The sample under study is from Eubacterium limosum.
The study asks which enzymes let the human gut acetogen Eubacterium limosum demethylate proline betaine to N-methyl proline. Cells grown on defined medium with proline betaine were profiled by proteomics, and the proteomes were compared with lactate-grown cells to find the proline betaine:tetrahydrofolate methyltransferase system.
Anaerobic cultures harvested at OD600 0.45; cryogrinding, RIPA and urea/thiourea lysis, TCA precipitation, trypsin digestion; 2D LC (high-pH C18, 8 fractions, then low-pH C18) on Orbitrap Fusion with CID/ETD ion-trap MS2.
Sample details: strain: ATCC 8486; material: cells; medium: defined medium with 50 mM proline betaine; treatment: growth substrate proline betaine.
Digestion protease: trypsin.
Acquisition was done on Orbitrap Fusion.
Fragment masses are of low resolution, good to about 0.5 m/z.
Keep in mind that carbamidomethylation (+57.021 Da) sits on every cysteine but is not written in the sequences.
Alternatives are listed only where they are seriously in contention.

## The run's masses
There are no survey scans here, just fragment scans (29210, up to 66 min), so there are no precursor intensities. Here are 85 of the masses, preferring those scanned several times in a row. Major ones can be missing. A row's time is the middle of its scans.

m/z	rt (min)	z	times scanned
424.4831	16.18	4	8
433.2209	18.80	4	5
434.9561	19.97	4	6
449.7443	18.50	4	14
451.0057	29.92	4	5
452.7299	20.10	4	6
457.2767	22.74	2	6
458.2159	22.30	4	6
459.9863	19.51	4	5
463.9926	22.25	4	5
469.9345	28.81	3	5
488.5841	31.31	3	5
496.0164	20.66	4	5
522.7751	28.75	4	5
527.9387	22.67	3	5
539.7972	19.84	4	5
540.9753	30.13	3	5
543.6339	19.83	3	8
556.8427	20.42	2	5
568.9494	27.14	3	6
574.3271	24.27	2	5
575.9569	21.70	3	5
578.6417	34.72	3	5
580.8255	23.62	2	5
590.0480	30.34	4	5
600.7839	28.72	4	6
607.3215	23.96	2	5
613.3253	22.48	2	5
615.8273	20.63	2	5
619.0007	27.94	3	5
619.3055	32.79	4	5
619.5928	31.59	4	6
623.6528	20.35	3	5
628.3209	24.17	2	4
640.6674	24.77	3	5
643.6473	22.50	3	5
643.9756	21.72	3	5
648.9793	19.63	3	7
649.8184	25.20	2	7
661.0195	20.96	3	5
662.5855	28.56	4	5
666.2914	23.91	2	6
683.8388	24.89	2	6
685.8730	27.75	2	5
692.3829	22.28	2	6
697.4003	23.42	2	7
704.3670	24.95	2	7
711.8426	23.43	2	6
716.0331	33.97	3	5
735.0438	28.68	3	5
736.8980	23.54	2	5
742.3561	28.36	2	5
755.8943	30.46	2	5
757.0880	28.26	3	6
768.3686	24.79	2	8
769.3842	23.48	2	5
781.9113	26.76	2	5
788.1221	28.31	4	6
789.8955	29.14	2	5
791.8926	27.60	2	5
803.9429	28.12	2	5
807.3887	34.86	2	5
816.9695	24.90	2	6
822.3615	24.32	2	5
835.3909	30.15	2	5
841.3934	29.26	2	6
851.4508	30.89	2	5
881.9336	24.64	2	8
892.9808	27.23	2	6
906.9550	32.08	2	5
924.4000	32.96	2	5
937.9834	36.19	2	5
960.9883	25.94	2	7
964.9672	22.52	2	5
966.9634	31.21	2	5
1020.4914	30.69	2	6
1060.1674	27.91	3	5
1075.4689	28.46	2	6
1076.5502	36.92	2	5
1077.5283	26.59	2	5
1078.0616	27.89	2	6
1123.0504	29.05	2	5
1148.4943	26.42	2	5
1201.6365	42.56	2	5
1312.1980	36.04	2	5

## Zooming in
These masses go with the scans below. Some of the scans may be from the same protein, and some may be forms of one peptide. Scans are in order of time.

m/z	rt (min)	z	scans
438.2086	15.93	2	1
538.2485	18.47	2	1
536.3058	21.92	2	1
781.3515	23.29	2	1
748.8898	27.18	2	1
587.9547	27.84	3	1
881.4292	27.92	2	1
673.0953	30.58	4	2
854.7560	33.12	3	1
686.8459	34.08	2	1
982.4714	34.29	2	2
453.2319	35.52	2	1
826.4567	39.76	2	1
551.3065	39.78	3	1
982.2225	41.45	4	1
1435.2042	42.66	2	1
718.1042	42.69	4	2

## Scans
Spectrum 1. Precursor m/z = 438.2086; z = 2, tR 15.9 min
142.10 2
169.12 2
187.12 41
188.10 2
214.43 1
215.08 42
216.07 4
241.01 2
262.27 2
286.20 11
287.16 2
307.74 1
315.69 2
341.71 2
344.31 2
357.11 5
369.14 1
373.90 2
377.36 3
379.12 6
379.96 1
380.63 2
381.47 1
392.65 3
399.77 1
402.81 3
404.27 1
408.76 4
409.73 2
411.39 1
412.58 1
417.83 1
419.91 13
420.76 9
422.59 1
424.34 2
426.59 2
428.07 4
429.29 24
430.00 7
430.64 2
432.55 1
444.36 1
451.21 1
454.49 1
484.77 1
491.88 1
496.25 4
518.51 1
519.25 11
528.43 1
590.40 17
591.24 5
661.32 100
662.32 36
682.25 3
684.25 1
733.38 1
Interpreted peaks:
y5 519.25
y6 +A 590.40
y7 +A 661.32
b2 +DV 215.08
b3 +A 286.20
b4 +A 357.11
a2 187.12
parent-H2O^2+ 429.29
y6 isotope 591.24
y7 isotope 662.32
Call: DVAADAADK (0.99)

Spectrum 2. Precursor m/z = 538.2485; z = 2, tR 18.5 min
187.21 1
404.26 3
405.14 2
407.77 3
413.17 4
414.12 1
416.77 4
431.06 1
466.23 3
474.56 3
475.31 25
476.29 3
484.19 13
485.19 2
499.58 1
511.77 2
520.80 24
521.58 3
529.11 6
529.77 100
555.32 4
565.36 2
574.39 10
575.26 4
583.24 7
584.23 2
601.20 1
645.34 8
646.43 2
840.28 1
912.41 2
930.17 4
Interpreted peaks:
y4 404.26
y5 +A 475.31
y6 +V 574.39
y7 +A 645.34
b6 601.20
b4-H2O 413.17
b5-H2O 484.19
b6-H2O 583.24
b10-NH3 912.41
b4-H2O isotope 414.12
y5 isotope 476.29
b5-H2O isotope 485.19
y6 isotope 575.26
b6-H2O isotope 584.23
y7 isotope 646.43
Call: EDGEAVADAAK (0.90)

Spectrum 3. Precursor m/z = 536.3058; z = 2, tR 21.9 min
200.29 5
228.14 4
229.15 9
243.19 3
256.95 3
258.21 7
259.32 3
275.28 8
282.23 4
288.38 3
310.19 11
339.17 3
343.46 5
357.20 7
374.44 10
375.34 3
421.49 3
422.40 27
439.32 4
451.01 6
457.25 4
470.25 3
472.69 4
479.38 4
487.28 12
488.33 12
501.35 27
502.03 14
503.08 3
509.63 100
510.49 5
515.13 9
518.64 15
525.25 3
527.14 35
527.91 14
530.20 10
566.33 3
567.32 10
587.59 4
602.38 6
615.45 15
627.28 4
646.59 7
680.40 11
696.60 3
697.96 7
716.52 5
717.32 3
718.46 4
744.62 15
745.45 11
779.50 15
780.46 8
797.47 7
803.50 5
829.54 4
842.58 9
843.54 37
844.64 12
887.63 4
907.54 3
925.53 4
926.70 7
Interpreted peaks:
y2 +QK 275.28
y3 +V 374.44
y4 +I 487.28
y5 +Q 615.45
y6 +E 744.62
y7 +V 843.54
y7^2+ 422.40
b2 +EV 229.15
b4 +VE 457.25
b7 +QIV 797.47
y2-NH3 258.21
y3-NH3 357.20
b3-H2O 310.19
b4-H2O 439.32
b5-H2O 567.32
b6-H2O 680.40
b7-H2O 779.50
b8-H2O 907.54
parent-H2O^2+ 527.14
y3 isotope 375.34
y7 isotope 844.64
Call: EVVEQIVQK (0.99)

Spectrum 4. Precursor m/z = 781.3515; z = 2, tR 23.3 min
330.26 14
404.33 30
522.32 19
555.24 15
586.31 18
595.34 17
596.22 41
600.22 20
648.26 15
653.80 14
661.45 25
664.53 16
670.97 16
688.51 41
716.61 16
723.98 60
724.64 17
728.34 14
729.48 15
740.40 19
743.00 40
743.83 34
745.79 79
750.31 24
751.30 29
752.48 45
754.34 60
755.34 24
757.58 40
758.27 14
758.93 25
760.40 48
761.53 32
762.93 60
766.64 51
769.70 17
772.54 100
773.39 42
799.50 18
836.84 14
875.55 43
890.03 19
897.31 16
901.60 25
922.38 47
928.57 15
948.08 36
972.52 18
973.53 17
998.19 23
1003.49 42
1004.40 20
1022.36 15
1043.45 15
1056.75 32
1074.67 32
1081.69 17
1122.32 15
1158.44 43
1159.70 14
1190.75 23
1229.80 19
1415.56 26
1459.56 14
Relative to scan 1, this peptide measures about 686.29 Da heavier. Shared peaks include scan 1's y7. Moved by the same mass: scan 1's b2 to 901.60 (b9 here), b3 to 972.52 (b10 here), b4 to 1043.45 (b11 here).
Interpreted peaks:
y4 404.33
y7 +AAD 661.45
y8 +V 760.40
y9 +D 875.55
y10 +K 1003.49
y11 +A 1074.67
y12^2+ +D 595.34
y14^2+ +AD 688.51
y15^2+ +A 723.98
b9 901.60
b10 +A 972.52
b11 +A 1043.45
b11^2+ 522.32
b12 +D 1158.44
b15 +AAD 1415.56
parent-H2O^2+ 772.54
y10 isotope 1004.40
Call: DAADDAKDVAADAADK (0.99)

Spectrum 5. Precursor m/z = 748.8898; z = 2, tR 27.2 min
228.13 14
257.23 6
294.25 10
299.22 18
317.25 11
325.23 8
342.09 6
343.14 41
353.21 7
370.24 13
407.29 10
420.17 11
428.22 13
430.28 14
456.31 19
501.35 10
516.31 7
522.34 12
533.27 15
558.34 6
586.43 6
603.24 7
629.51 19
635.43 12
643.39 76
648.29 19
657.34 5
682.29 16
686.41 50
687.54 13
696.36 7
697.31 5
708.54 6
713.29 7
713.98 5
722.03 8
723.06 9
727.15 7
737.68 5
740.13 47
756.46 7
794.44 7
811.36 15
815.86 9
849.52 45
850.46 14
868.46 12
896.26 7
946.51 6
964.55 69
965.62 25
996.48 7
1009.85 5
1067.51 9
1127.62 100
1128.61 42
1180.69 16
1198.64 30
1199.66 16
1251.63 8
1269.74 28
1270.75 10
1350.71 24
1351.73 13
Interpreted peaks:
y3 +AVK 317.25
y4 +L 430.28
y5 +A 501.35
y7 +GA 629.51
y8 +G 686.41
y9 +Y 849.52
y10 +D 964.55
y11 +Y 1127.62
y12 +A 1198.64
y13 +A 1269.74
y13^2+ 635.43
b2 +IN 228.13
b3 +A 299.22
b4 +A 370.24
b5 +Y 533.27
b6 +D 648.29
b7 +Y 811.36
b8 +G 868.46
b10 +GA 996.48
b11 +A 1067.51
b12 +L 1180.69
b13 +A 1251.63
b14 +V 1350.71
y10-H2O 946.51
b4-NH3 353.21
b5-NH3 516.31
b7-NH3 794.44
parent-H2O^2+ 740.13
y8 isotope 687.54
y9 isotope 850.46
y10 isotope 965.62
y11 isotope 1128.61
y12 isotope 1199.66
y13 isotope 1270.75
b14 isotope 1351.73
Call: INAAYDYGGAALAVK (0.99)

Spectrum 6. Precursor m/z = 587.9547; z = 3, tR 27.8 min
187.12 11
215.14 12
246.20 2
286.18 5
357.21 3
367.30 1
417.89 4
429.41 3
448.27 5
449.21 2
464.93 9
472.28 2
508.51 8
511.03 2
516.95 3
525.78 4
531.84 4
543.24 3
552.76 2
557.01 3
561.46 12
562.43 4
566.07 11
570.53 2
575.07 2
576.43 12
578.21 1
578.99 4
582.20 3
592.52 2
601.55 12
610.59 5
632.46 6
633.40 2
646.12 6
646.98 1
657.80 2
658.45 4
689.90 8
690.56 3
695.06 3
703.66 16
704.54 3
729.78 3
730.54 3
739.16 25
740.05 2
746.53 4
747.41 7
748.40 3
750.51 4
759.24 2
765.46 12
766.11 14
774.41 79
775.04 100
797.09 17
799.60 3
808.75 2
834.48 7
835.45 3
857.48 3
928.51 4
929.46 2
Compared with scan 1, this peptide measures about 886.44 Da heavier. Shared peaks include scan 1's b2, b3 and b4.
Interpreted peaks:
y2 +VK 246.20
y4 +DS 448.27
y5 +I 561.46
y6 +A 632.46
y7 +D 747.41
y8 +S 834.48
y11^2+ +DKA 575.07
y12^2+ +A 610.59
y14^2+ +DA 703.66
y15^2+ +A 739.16
y16^2+ +A 774.41
b2 +DV 215.14
b3 +A 286.18
b4 +A 357.21
b5 +D 472.28
b6 +A 543.24
b9 +ADK 857.48
b9^2+ 429.41
b10 +A 928.51
b10^2+ 464.93
b14^2+ 657.80
y16-H2O^2+ 765.46
a2 187.12
b11^2+ or y10-H2O^2+ 508.51
b12^2+ or y11-H2O^2+ 566.07
b13^2+ or y12-H2O^2+ 601.55
y4 isotope 449.21
y5 isotope 562.43
y6 isotope 633.40
y7 isotope 748.40
y8 isotope 835.45
b10 isotope 929.46
Call: DVAADAADKASDAIDSVK (0.99)

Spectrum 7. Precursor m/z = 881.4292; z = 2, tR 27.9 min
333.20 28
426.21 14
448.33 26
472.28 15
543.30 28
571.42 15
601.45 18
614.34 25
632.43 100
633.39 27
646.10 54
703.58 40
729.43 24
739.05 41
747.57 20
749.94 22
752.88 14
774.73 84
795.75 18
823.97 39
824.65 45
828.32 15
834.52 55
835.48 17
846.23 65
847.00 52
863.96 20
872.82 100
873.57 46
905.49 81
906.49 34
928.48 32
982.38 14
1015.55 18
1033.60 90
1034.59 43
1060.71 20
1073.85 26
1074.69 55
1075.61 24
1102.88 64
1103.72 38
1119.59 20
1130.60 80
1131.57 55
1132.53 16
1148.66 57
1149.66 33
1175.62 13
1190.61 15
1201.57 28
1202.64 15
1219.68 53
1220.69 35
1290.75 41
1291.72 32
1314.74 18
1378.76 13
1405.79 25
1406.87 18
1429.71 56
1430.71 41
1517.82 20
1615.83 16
Same neutral mass as scan 6, in a different charge state and at about the same time. Recurring here: scan 6's b10, y4, y6, y7, y8, y14^2+, y15^2+ and y16^2+.
Interpreted peaks:
y3 +SVK 333.20
y4 +D 448.33
y6 +AI 632.43
y7 +D 747.57
y8 +S 834.52
y9 +A 905.49
y10 +K 1033.60
y11 +D 1148.66
y12 +A 1219.68
y13 +A 1290.75
y13^2+ 646.10
y14 +D 1405.79
y14^2+ 703.58
y15^2+ +A 739.05
y16^2+ +A 774.73
y17^2+ +V 823.97
b5 472.28
b6 +A 543.30
b7 +A 614.34
b10 +DKA 928.48
b11 +S 1015.55
b12 +D 1130.60
b13 +A 1201.57
b14 +I 1314.74
b15 +D 1429.71
b17 +SV 1615.83
b13^2+ or y12-H2O^2+ 601.45
b8 or y7-H2O 729.43
parent-H2O^2+ 872.82
y6 isotope 633.39
y8 isotope 835.48
y9 isotope 906.49
y10 isotope 1034.59
b12 isotope 1131.57
y11 isotope 1149.66
y12 isotope 1220.69
y13 isotope 1291.72
y14 isotope 1406.87
b15 isotope 1430.71
Call: DVAADAADKASDAIDSVK (0.99)

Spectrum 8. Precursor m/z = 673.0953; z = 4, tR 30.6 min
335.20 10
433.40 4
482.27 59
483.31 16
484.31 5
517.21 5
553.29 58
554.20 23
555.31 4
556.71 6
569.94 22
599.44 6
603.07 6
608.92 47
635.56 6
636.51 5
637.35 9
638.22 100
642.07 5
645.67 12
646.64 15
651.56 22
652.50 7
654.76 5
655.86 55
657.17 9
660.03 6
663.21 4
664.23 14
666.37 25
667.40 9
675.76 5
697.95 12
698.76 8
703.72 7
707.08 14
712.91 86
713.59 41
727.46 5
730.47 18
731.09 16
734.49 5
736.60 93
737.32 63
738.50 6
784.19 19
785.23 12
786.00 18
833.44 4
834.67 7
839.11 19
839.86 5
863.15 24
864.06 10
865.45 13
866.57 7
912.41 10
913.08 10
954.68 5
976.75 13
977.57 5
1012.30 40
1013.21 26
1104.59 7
Interpreted peaks:
y2 +CR 335.20
y3 +F 482.27
y4 +A 553.29
y5 +L 666.37
y6 +A 737.32
y7 +Q 865.45
y7^2+ 433.40
b13^2+ 734.49
b14^2+ +V 784.19
b15^2+ +T 834.67
b16^2+ +G 863.15
b17^2+ +V 912.41
b17^3+ 608.92
b18^2+ +Q 976.75
b18^3+ 651.56
b19^2+ +A 1012.30
b20^3+ +L 712.91
b21^3+ +A 736.60
b23^3+ +FC 839.11
y3 isotope 483.31
y4 isotope 554.20
y5 isotope 667.40
y6 isotope 738.50
y7 isotope 866.57
Call: KNDPFLEHTGVQTVTGVQALAFCR picked at isotope +1 (0.99)

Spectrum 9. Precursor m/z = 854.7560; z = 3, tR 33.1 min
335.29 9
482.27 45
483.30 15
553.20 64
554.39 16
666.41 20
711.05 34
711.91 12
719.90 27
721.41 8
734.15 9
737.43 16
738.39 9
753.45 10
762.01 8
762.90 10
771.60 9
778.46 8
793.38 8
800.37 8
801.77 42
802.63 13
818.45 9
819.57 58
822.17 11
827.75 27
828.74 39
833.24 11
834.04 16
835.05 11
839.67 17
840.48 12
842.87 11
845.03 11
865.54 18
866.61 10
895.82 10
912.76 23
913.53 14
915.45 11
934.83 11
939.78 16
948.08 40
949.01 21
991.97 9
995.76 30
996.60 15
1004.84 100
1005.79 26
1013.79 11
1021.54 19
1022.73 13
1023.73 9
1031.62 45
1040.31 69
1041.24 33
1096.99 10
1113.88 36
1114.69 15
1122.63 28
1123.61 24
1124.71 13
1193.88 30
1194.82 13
Interpreted peaks:
y2 +CR 335.29
y3 +F 482.27
y4 +A 553.20
y5 +L 666.41
y6 +A 737.43
y7 +Q 865.54
y9 +GV 1021.54
y10 +T 1122.63
b19^2+ 1004.84
b20^2+ +A 1040.31
b21^2+ +F 1113.88
b14-H2O^2+ 762.01
b20-H2O^2+ 1031.62
y3 isotope 483.30
y4 isotope 554.39
y6 isotope 738.39
y7 isotope 866.61
y9 isotope 1022.73
y10 isotope 1123.61
Call: N[+0.9840]DPFLEHTGVQTVTGVQALAFCR picked at isotope +1 (0.60); else NDPFLEHTGVQTVTGVQALAFCR picked at isotope +2 (0.10); else NDPFLEHTGVQ[+0.9840]TVTGVQALAFCR picked at isotope +1 (0.10); else NDPFLEHTGVQTVTGVQ[+0.9840]ALAFCR picked at isotope +1 (0.05)
Deamidation and a 13C precursor both add about 1 Da.

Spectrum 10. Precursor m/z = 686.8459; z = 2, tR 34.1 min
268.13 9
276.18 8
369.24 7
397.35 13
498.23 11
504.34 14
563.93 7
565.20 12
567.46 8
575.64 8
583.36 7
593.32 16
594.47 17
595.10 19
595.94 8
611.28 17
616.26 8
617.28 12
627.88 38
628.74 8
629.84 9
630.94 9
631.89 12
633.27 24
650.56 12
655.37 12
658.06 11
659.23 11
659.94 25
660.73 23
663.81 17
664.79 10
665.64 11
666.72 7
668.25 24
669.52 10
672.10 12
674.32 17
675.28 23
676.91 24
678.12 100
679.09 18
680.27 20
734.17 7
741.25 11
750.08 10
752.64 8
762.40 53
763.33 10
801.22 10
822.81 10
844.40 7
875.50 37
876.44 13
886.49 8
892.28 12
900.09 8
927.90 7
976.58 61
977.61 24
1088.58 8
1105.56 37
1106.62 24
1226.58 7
Interpreted peaks:
y2 +EK 276.18
y4 +DL 504.34
y5 +E 633.27
y6 +E 762.40
y7 +L 875.50
y8 +T 976.58
y9 +E 1105.56
b3 +GPI 268.13
b4 +E 397.35
b5 +T 498.23
b6 +L 611.28
b11 1226.58
y9-NH3 1088.58
b6-H2O 593.32
a4 369.24
a6 583.36
parent-H2O^2+ 678.12
y6 isotope 763.33
y7 isotope 876.44
y8 isotope 977.61
y9 isotope 1106.62
Call: GPIETLEEDLEK (0.99)

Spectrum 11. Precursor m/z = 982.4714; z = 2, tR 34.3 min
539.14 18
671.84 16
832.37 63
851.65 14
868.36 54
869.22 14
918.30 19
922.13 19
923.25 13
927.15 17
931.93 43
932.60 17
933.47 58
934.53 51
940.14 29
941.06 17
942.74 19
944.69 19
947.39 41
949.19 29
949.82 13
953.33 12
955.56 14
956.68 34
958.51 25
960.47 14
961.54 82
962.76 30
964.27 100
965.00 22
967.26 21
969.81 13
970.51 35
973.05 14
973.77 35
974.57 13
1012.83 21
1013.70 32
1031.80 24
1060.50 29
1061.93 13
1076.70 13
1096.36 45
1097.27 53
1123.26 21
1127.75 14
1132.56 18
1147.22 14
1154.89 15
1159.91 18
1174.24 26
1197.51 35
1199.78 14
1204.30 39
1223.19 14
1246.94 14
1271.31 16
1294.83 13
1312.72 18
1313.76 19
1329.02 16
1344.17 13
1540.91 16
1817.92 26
Interpreted peaks:
y7 832.37
y8 +T 933.47
y9 +Y 1096.36
y10 +T 1197.51
b4 539.14
b7 +IDT 868.36
b9 +YT 1132.56
b15 1817.92
parent-H2O^2+ 973.77
b7 isotope 869.22
Call: FLYDIDTYTPTDQLMK (0.99)

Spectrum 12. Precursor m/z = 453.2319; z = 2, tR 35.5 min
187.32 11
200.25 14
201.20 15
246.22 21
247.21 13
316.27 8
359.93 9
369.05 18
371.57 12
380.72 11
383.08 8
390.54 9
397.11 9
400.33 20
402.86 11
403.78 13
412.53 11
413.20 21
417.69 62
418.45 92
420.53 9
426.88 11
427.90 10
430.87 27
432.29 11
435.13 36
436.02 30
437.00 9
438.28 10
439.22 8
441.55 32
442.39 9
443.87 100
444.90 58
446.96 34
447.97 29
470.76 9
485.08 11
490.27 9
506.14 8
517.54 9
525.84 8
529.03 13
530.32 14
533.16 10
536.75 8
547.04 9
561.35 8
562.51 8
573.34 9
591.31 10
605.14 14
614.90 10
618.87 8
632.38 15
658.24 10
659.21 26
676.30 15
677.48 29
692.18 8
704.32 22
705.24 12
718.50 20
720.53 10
Interpreted peaks:
y5 561.35
y6 +A 632.38
y8^2+ +SD 417.69
b6 573.34
y3-NH3 316.27
y2 or a3 246.22
parent-H2O^2+ 443.87
Call: ASDAIDSVK (0.98)

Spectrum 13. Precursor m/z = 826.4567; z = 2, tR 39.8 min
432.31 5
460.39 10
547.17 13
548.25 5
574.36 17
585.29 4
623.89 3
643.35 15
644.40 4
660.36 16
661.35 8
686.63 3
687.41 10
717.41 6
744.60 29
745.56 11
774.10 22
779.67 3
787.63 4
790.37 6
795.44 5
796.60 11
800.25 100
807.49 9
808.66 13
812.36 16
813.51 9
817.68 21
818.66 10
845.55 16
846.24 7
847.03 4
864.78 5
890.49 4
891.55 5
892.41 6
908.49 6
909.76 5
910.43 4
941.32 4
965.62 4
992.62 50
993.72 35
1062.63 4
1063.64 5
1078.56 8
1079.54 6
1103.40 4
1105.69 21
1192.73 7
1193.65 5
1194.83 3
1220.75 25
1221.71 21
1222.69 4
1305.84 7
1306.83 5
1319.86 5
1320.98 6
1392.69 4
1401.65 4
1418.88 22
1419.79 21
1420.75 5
Interpreted peaks:
y4 460.39
y5 +N 574.36
y6 +L 687.41
y7 +G 744.60
y8 +T 845.55
y9 +F 992.62
y10 +I 1105.69
y11 +D 1220.75
y12 +V 1319.86
y13^2+ +N 717.41
b4 432.31
b5 +D 547.17
b6 +I 660.36
b7 +F 807.49
b8 +T 908.49
b9 +G 965.62
b10 +L 1078.56
b11 +N 1192.73
b12 +L 1305.84
b13 +L 1418.88
b6-NH3 643.35
b7-NH3 790.37
b8-H2O 890.49
b8-NH3 891.55
parent-H2O^2+ 817.68
b5 isotope 548.25
b6-NH3 isotope 644.40
b6 isotope 661.35
y7 isotope 745.56
y9 isotope 993.72
b10 isotope 1079.54
b11 isotope 1193.65
y11 isotope 1221.71
b12 isotope 1306.83
b13 isotope 1419.79
Call: AFNVDIFTGLNLLSK (0.99)

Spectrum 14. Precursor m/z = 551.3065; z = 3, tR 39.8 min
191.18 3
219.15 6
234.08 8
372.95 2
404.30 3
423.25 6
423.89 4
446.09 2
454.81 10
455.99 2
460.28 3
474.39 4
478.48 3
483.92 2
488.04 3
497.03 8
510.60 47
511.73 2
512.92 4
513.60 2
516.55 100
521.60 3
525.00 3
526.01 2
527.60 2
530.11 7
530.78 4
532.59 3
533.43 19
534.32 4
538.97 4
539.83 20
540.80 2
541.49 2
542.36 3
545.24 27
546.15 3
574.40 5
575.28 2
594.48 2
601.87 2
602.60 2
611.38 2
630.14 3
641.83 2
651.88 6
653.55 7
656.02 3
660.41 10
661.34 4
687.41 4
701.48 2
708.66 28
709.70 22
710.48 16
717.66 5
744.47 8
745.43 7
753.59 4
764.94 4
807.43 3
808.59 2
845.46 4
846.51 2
Same neutral mass as scan 13, in a different charge state and at about the same time. The peaks in common include scan 13's b7, y4, y5, y6, y7 and y8.
Interpreted peaks:
y2 +SK 234.08
y4 +LL 460.28
y5 +N 574.40
y6 +L 687.41
y7 +G 744.47
y7^2+ 372.95
y8 +T 845.46
y8^2+ 423.25
y9^2+ +F 497.03
b2 +AF 219.15
b7 807.43
b8^2+ +T 454.81
b10^2+ +GL 539.83
y13-H2O^2+ 708.66
a2 191.18
b6 or y12^2+ 660.41
y5 isotope 575.28
y8 isotope 846.51
Call: AFNVDIFTGLNLLSK (0.99)

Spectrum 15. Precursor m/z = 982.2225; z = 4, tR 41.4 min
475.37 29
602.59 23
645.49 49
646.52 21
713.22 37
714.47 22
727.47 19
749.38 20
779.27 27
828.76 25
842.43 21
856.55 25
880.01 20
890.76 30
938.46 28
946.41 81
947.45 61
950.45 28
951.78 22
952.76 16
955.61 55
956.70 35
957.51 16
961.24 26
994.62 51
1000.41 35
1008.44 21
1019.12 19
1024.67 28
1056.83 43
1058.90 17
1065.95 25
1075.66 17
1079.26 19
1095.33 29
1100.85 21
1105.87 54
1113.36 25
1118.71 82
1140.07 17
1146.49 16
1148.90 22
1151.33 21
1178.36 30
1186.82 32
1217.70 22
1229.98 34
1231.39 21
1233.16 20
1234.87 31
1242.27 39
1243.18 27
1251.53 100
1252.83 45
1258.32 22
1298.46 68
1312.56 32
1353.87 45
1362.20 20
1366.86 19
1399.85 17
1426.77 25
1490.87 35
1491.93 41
Interpreted peaks:
y5 475.37
y7 +AV 645.49
y10 +DGE 946.41
y11 +E 1075.66
y12^2+ +K 602.59
y19^2+ 1008.44
y20^2+ +N 1065.95
y22^2+ +EL 1186.82
y23^2+ +E 1251.53
y30^3+ 1105.87
b6 727.47
b7 +E 856.55
b8 +V 955.61
b11 +NQD 1312.56
b22^2+ 1298.46
b23^2+ +Q 1362.20
b25^2+ +KE 1490.87
b8-NH3 938.46
y7 isotope 646.52
y10 isotope 947.45
b8 isotope 956.70
Call: IQEIQDEVNQDIEELNEELEALQKEDGEAVADAAK (0.90)

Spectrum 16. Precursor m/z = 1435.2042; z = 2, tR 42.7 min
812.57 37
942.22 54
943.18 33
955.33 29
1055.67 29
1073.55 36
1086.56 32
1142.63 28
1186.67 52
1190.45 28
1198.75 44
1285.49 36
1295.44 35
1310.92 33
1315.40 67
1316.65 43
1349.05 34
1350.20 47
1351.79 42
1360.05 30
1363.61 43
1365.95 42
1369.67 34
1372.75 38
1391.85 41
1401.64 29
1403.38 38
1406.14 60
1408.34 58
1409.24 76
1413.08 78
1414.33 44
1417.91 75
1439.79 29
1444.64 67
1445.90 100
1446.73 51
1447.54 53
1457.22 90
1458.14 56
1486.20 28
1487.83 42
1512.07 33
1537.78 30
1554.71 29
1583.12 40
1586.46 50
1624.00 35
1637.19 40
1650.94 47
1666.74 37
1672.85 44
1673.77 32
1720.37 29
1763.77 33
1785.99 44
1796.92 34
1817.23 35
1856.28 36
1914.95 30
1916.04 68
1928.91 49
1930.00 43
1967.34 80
Interpreted peaks:
y9 1073.55
y10 +L 1186.67
y12 +EE 1444.64
y14 +DI 1672.85
y16 +NQ 1914.95
b8 955.33
b13 1554.71
b15 +EL 1796.92
y9-H2O 1055.67
b13-NH3 1537.78
y14 isotope 1673.77
Call: IQEIQDEVNQDIEELNEELEALQK (0.90)

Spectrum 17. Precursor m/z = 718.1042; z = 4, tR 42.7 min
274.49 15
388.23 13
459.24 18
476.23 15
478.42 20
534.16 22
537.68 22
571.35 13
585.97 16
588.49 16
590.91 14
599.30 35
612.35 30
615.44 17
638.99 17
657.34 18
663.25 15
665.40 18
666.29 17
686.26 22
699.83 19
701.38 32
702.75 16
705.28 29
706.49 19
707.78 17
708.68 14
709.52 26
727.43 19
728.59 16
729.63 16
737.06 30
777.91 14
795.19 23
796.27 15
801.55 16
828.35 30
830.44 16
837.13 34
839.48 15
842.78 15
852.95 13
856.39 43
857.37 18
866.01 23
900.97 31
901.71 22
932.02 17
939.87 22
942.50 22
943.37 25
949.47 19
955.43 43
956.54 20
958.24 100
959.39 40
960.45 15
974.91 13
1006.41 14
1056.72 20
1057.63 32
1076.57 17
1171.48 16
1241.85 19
Against scan 15, the neutral mass is about 1056.47 Da lighter. The peaks in common include scan 15's b6, b7 and b8.
Interpreted peaks:
y3 +LQK 388.23
y4 +A 459.24
y6 +LE 701.38
y7 +E 830.44
y14^2+ 837.13
y15^2+ +Q 900.97
y16^2+ +N 958.24
b5 612.35
b6 +D 727.43
b7 +E 856.39
b8 +V 955.43
b10^2+ +NQ 599.30
b13^2+ +DIE 777.91
b7 isotope 857.37
b8 isotope 956.54
Call: IQEIQDEVNQDIEELNEELEALQK (0.99)

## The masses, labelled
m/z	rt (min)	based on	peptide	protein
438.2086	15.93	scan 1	DVAADAADK	YtxH domain-containing protein (A0AAC9W2Y6)
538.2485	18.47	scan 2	EDGEAVADAAK	YtxH domain-containing protein (A0AAC9W2Y6)
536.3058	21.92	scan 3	EVVEQIVQK	Cell envelope-related transcriptional attenuator domain-containing protein (A0AAC9QTE0)
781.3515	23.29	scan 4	DAADDAKDVAADAADK	YtxH domain-containing protein (A0AAC9W2Y6)
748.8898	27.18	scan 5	INAAYDYGGAALAVK	Cell envelope-related transcriptional attenuator domain-containing protein (A0AAC9QTE0)
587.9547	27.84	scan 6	DVAADAADKASDAIDSVK	YtxH domain-containing protein (A0AAC9W2Y6)
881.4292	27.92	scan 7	DVAADAADKASDAIDSVK	YtxH domain-containing protein (A0AAC9W2Y6)
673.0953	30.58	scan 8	KNDPFLEHTGVQTVTGVQALAFCR picked at isotope +1	Cell envelope-related transcriptional attenuator domain-containing protein (A0AAC9QTE0)
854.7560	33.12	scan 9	N[+0.9840]DPFLEHTGVQTVTGVQALAFCR picked at isotope +1 (uncertain)	Cell envelope-related transcriptional attenuator domain-containing protein (A0AAC9QTE0)
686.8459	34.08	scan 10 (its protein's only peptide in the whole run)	GPIETLEEDLEK	HdeD family acid-resistance protein (A0ABT5UR32) (rests on one peptide)
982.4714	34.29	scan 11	FLYDIDTYTPTDQLMK	Cell envelope-related transcriptional attenuator domain-containing protein (A0AAC9QTE0)
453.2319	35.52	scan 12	ASDAIDSVK	YtxH domain-containing protein (A0AAC9W2Y6)
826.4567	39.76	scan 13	AFNVDIFTGLNLLSK	Cell envelope-related transcriptional attenuator domain-containing protein (A0AAC9QTE0)
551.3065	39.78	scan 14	AFNVDIFTGLNLLSK	Cell envelope-related transcriptional attenuator domain-containing protein (A0AAC9QTE0)
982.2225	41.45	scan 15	IQEIQDEVNQDIEELNEELEALQKEDGEAVADAAK	YtxH domain-containing protein (A0AAC9W2Y6)
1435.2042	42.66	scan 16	IQEIQDEVNQDIEELNEELEALQK	YtxH domain-containing protein (A0AAC9W2Y6)
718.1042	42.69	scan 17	IQEIQDEVNQDIEELNEELEALQK	YtxH domain-containing protein (A0AAC9W2Y6)

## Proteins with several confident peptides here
- Scans 1, 2, 4, 6, 7, 12, 15, 16 and 17: 7 peptides of YtxH domain-containing protein (B2M23_11735, A0AAC9W2Y6). These scans cover residues 86-120 and 128-152 of its 161 residues.
- Scans 3, 5, 8, 9, 11, 13 and 14: 6 peptides of Cell envelope-related transcriptional attenuator domain-containing protein (B2M23_07210, A0AAC9QTE0). These scans cover residues 113-127, 184-207, 223-246 and 312-327 of its 373 residues.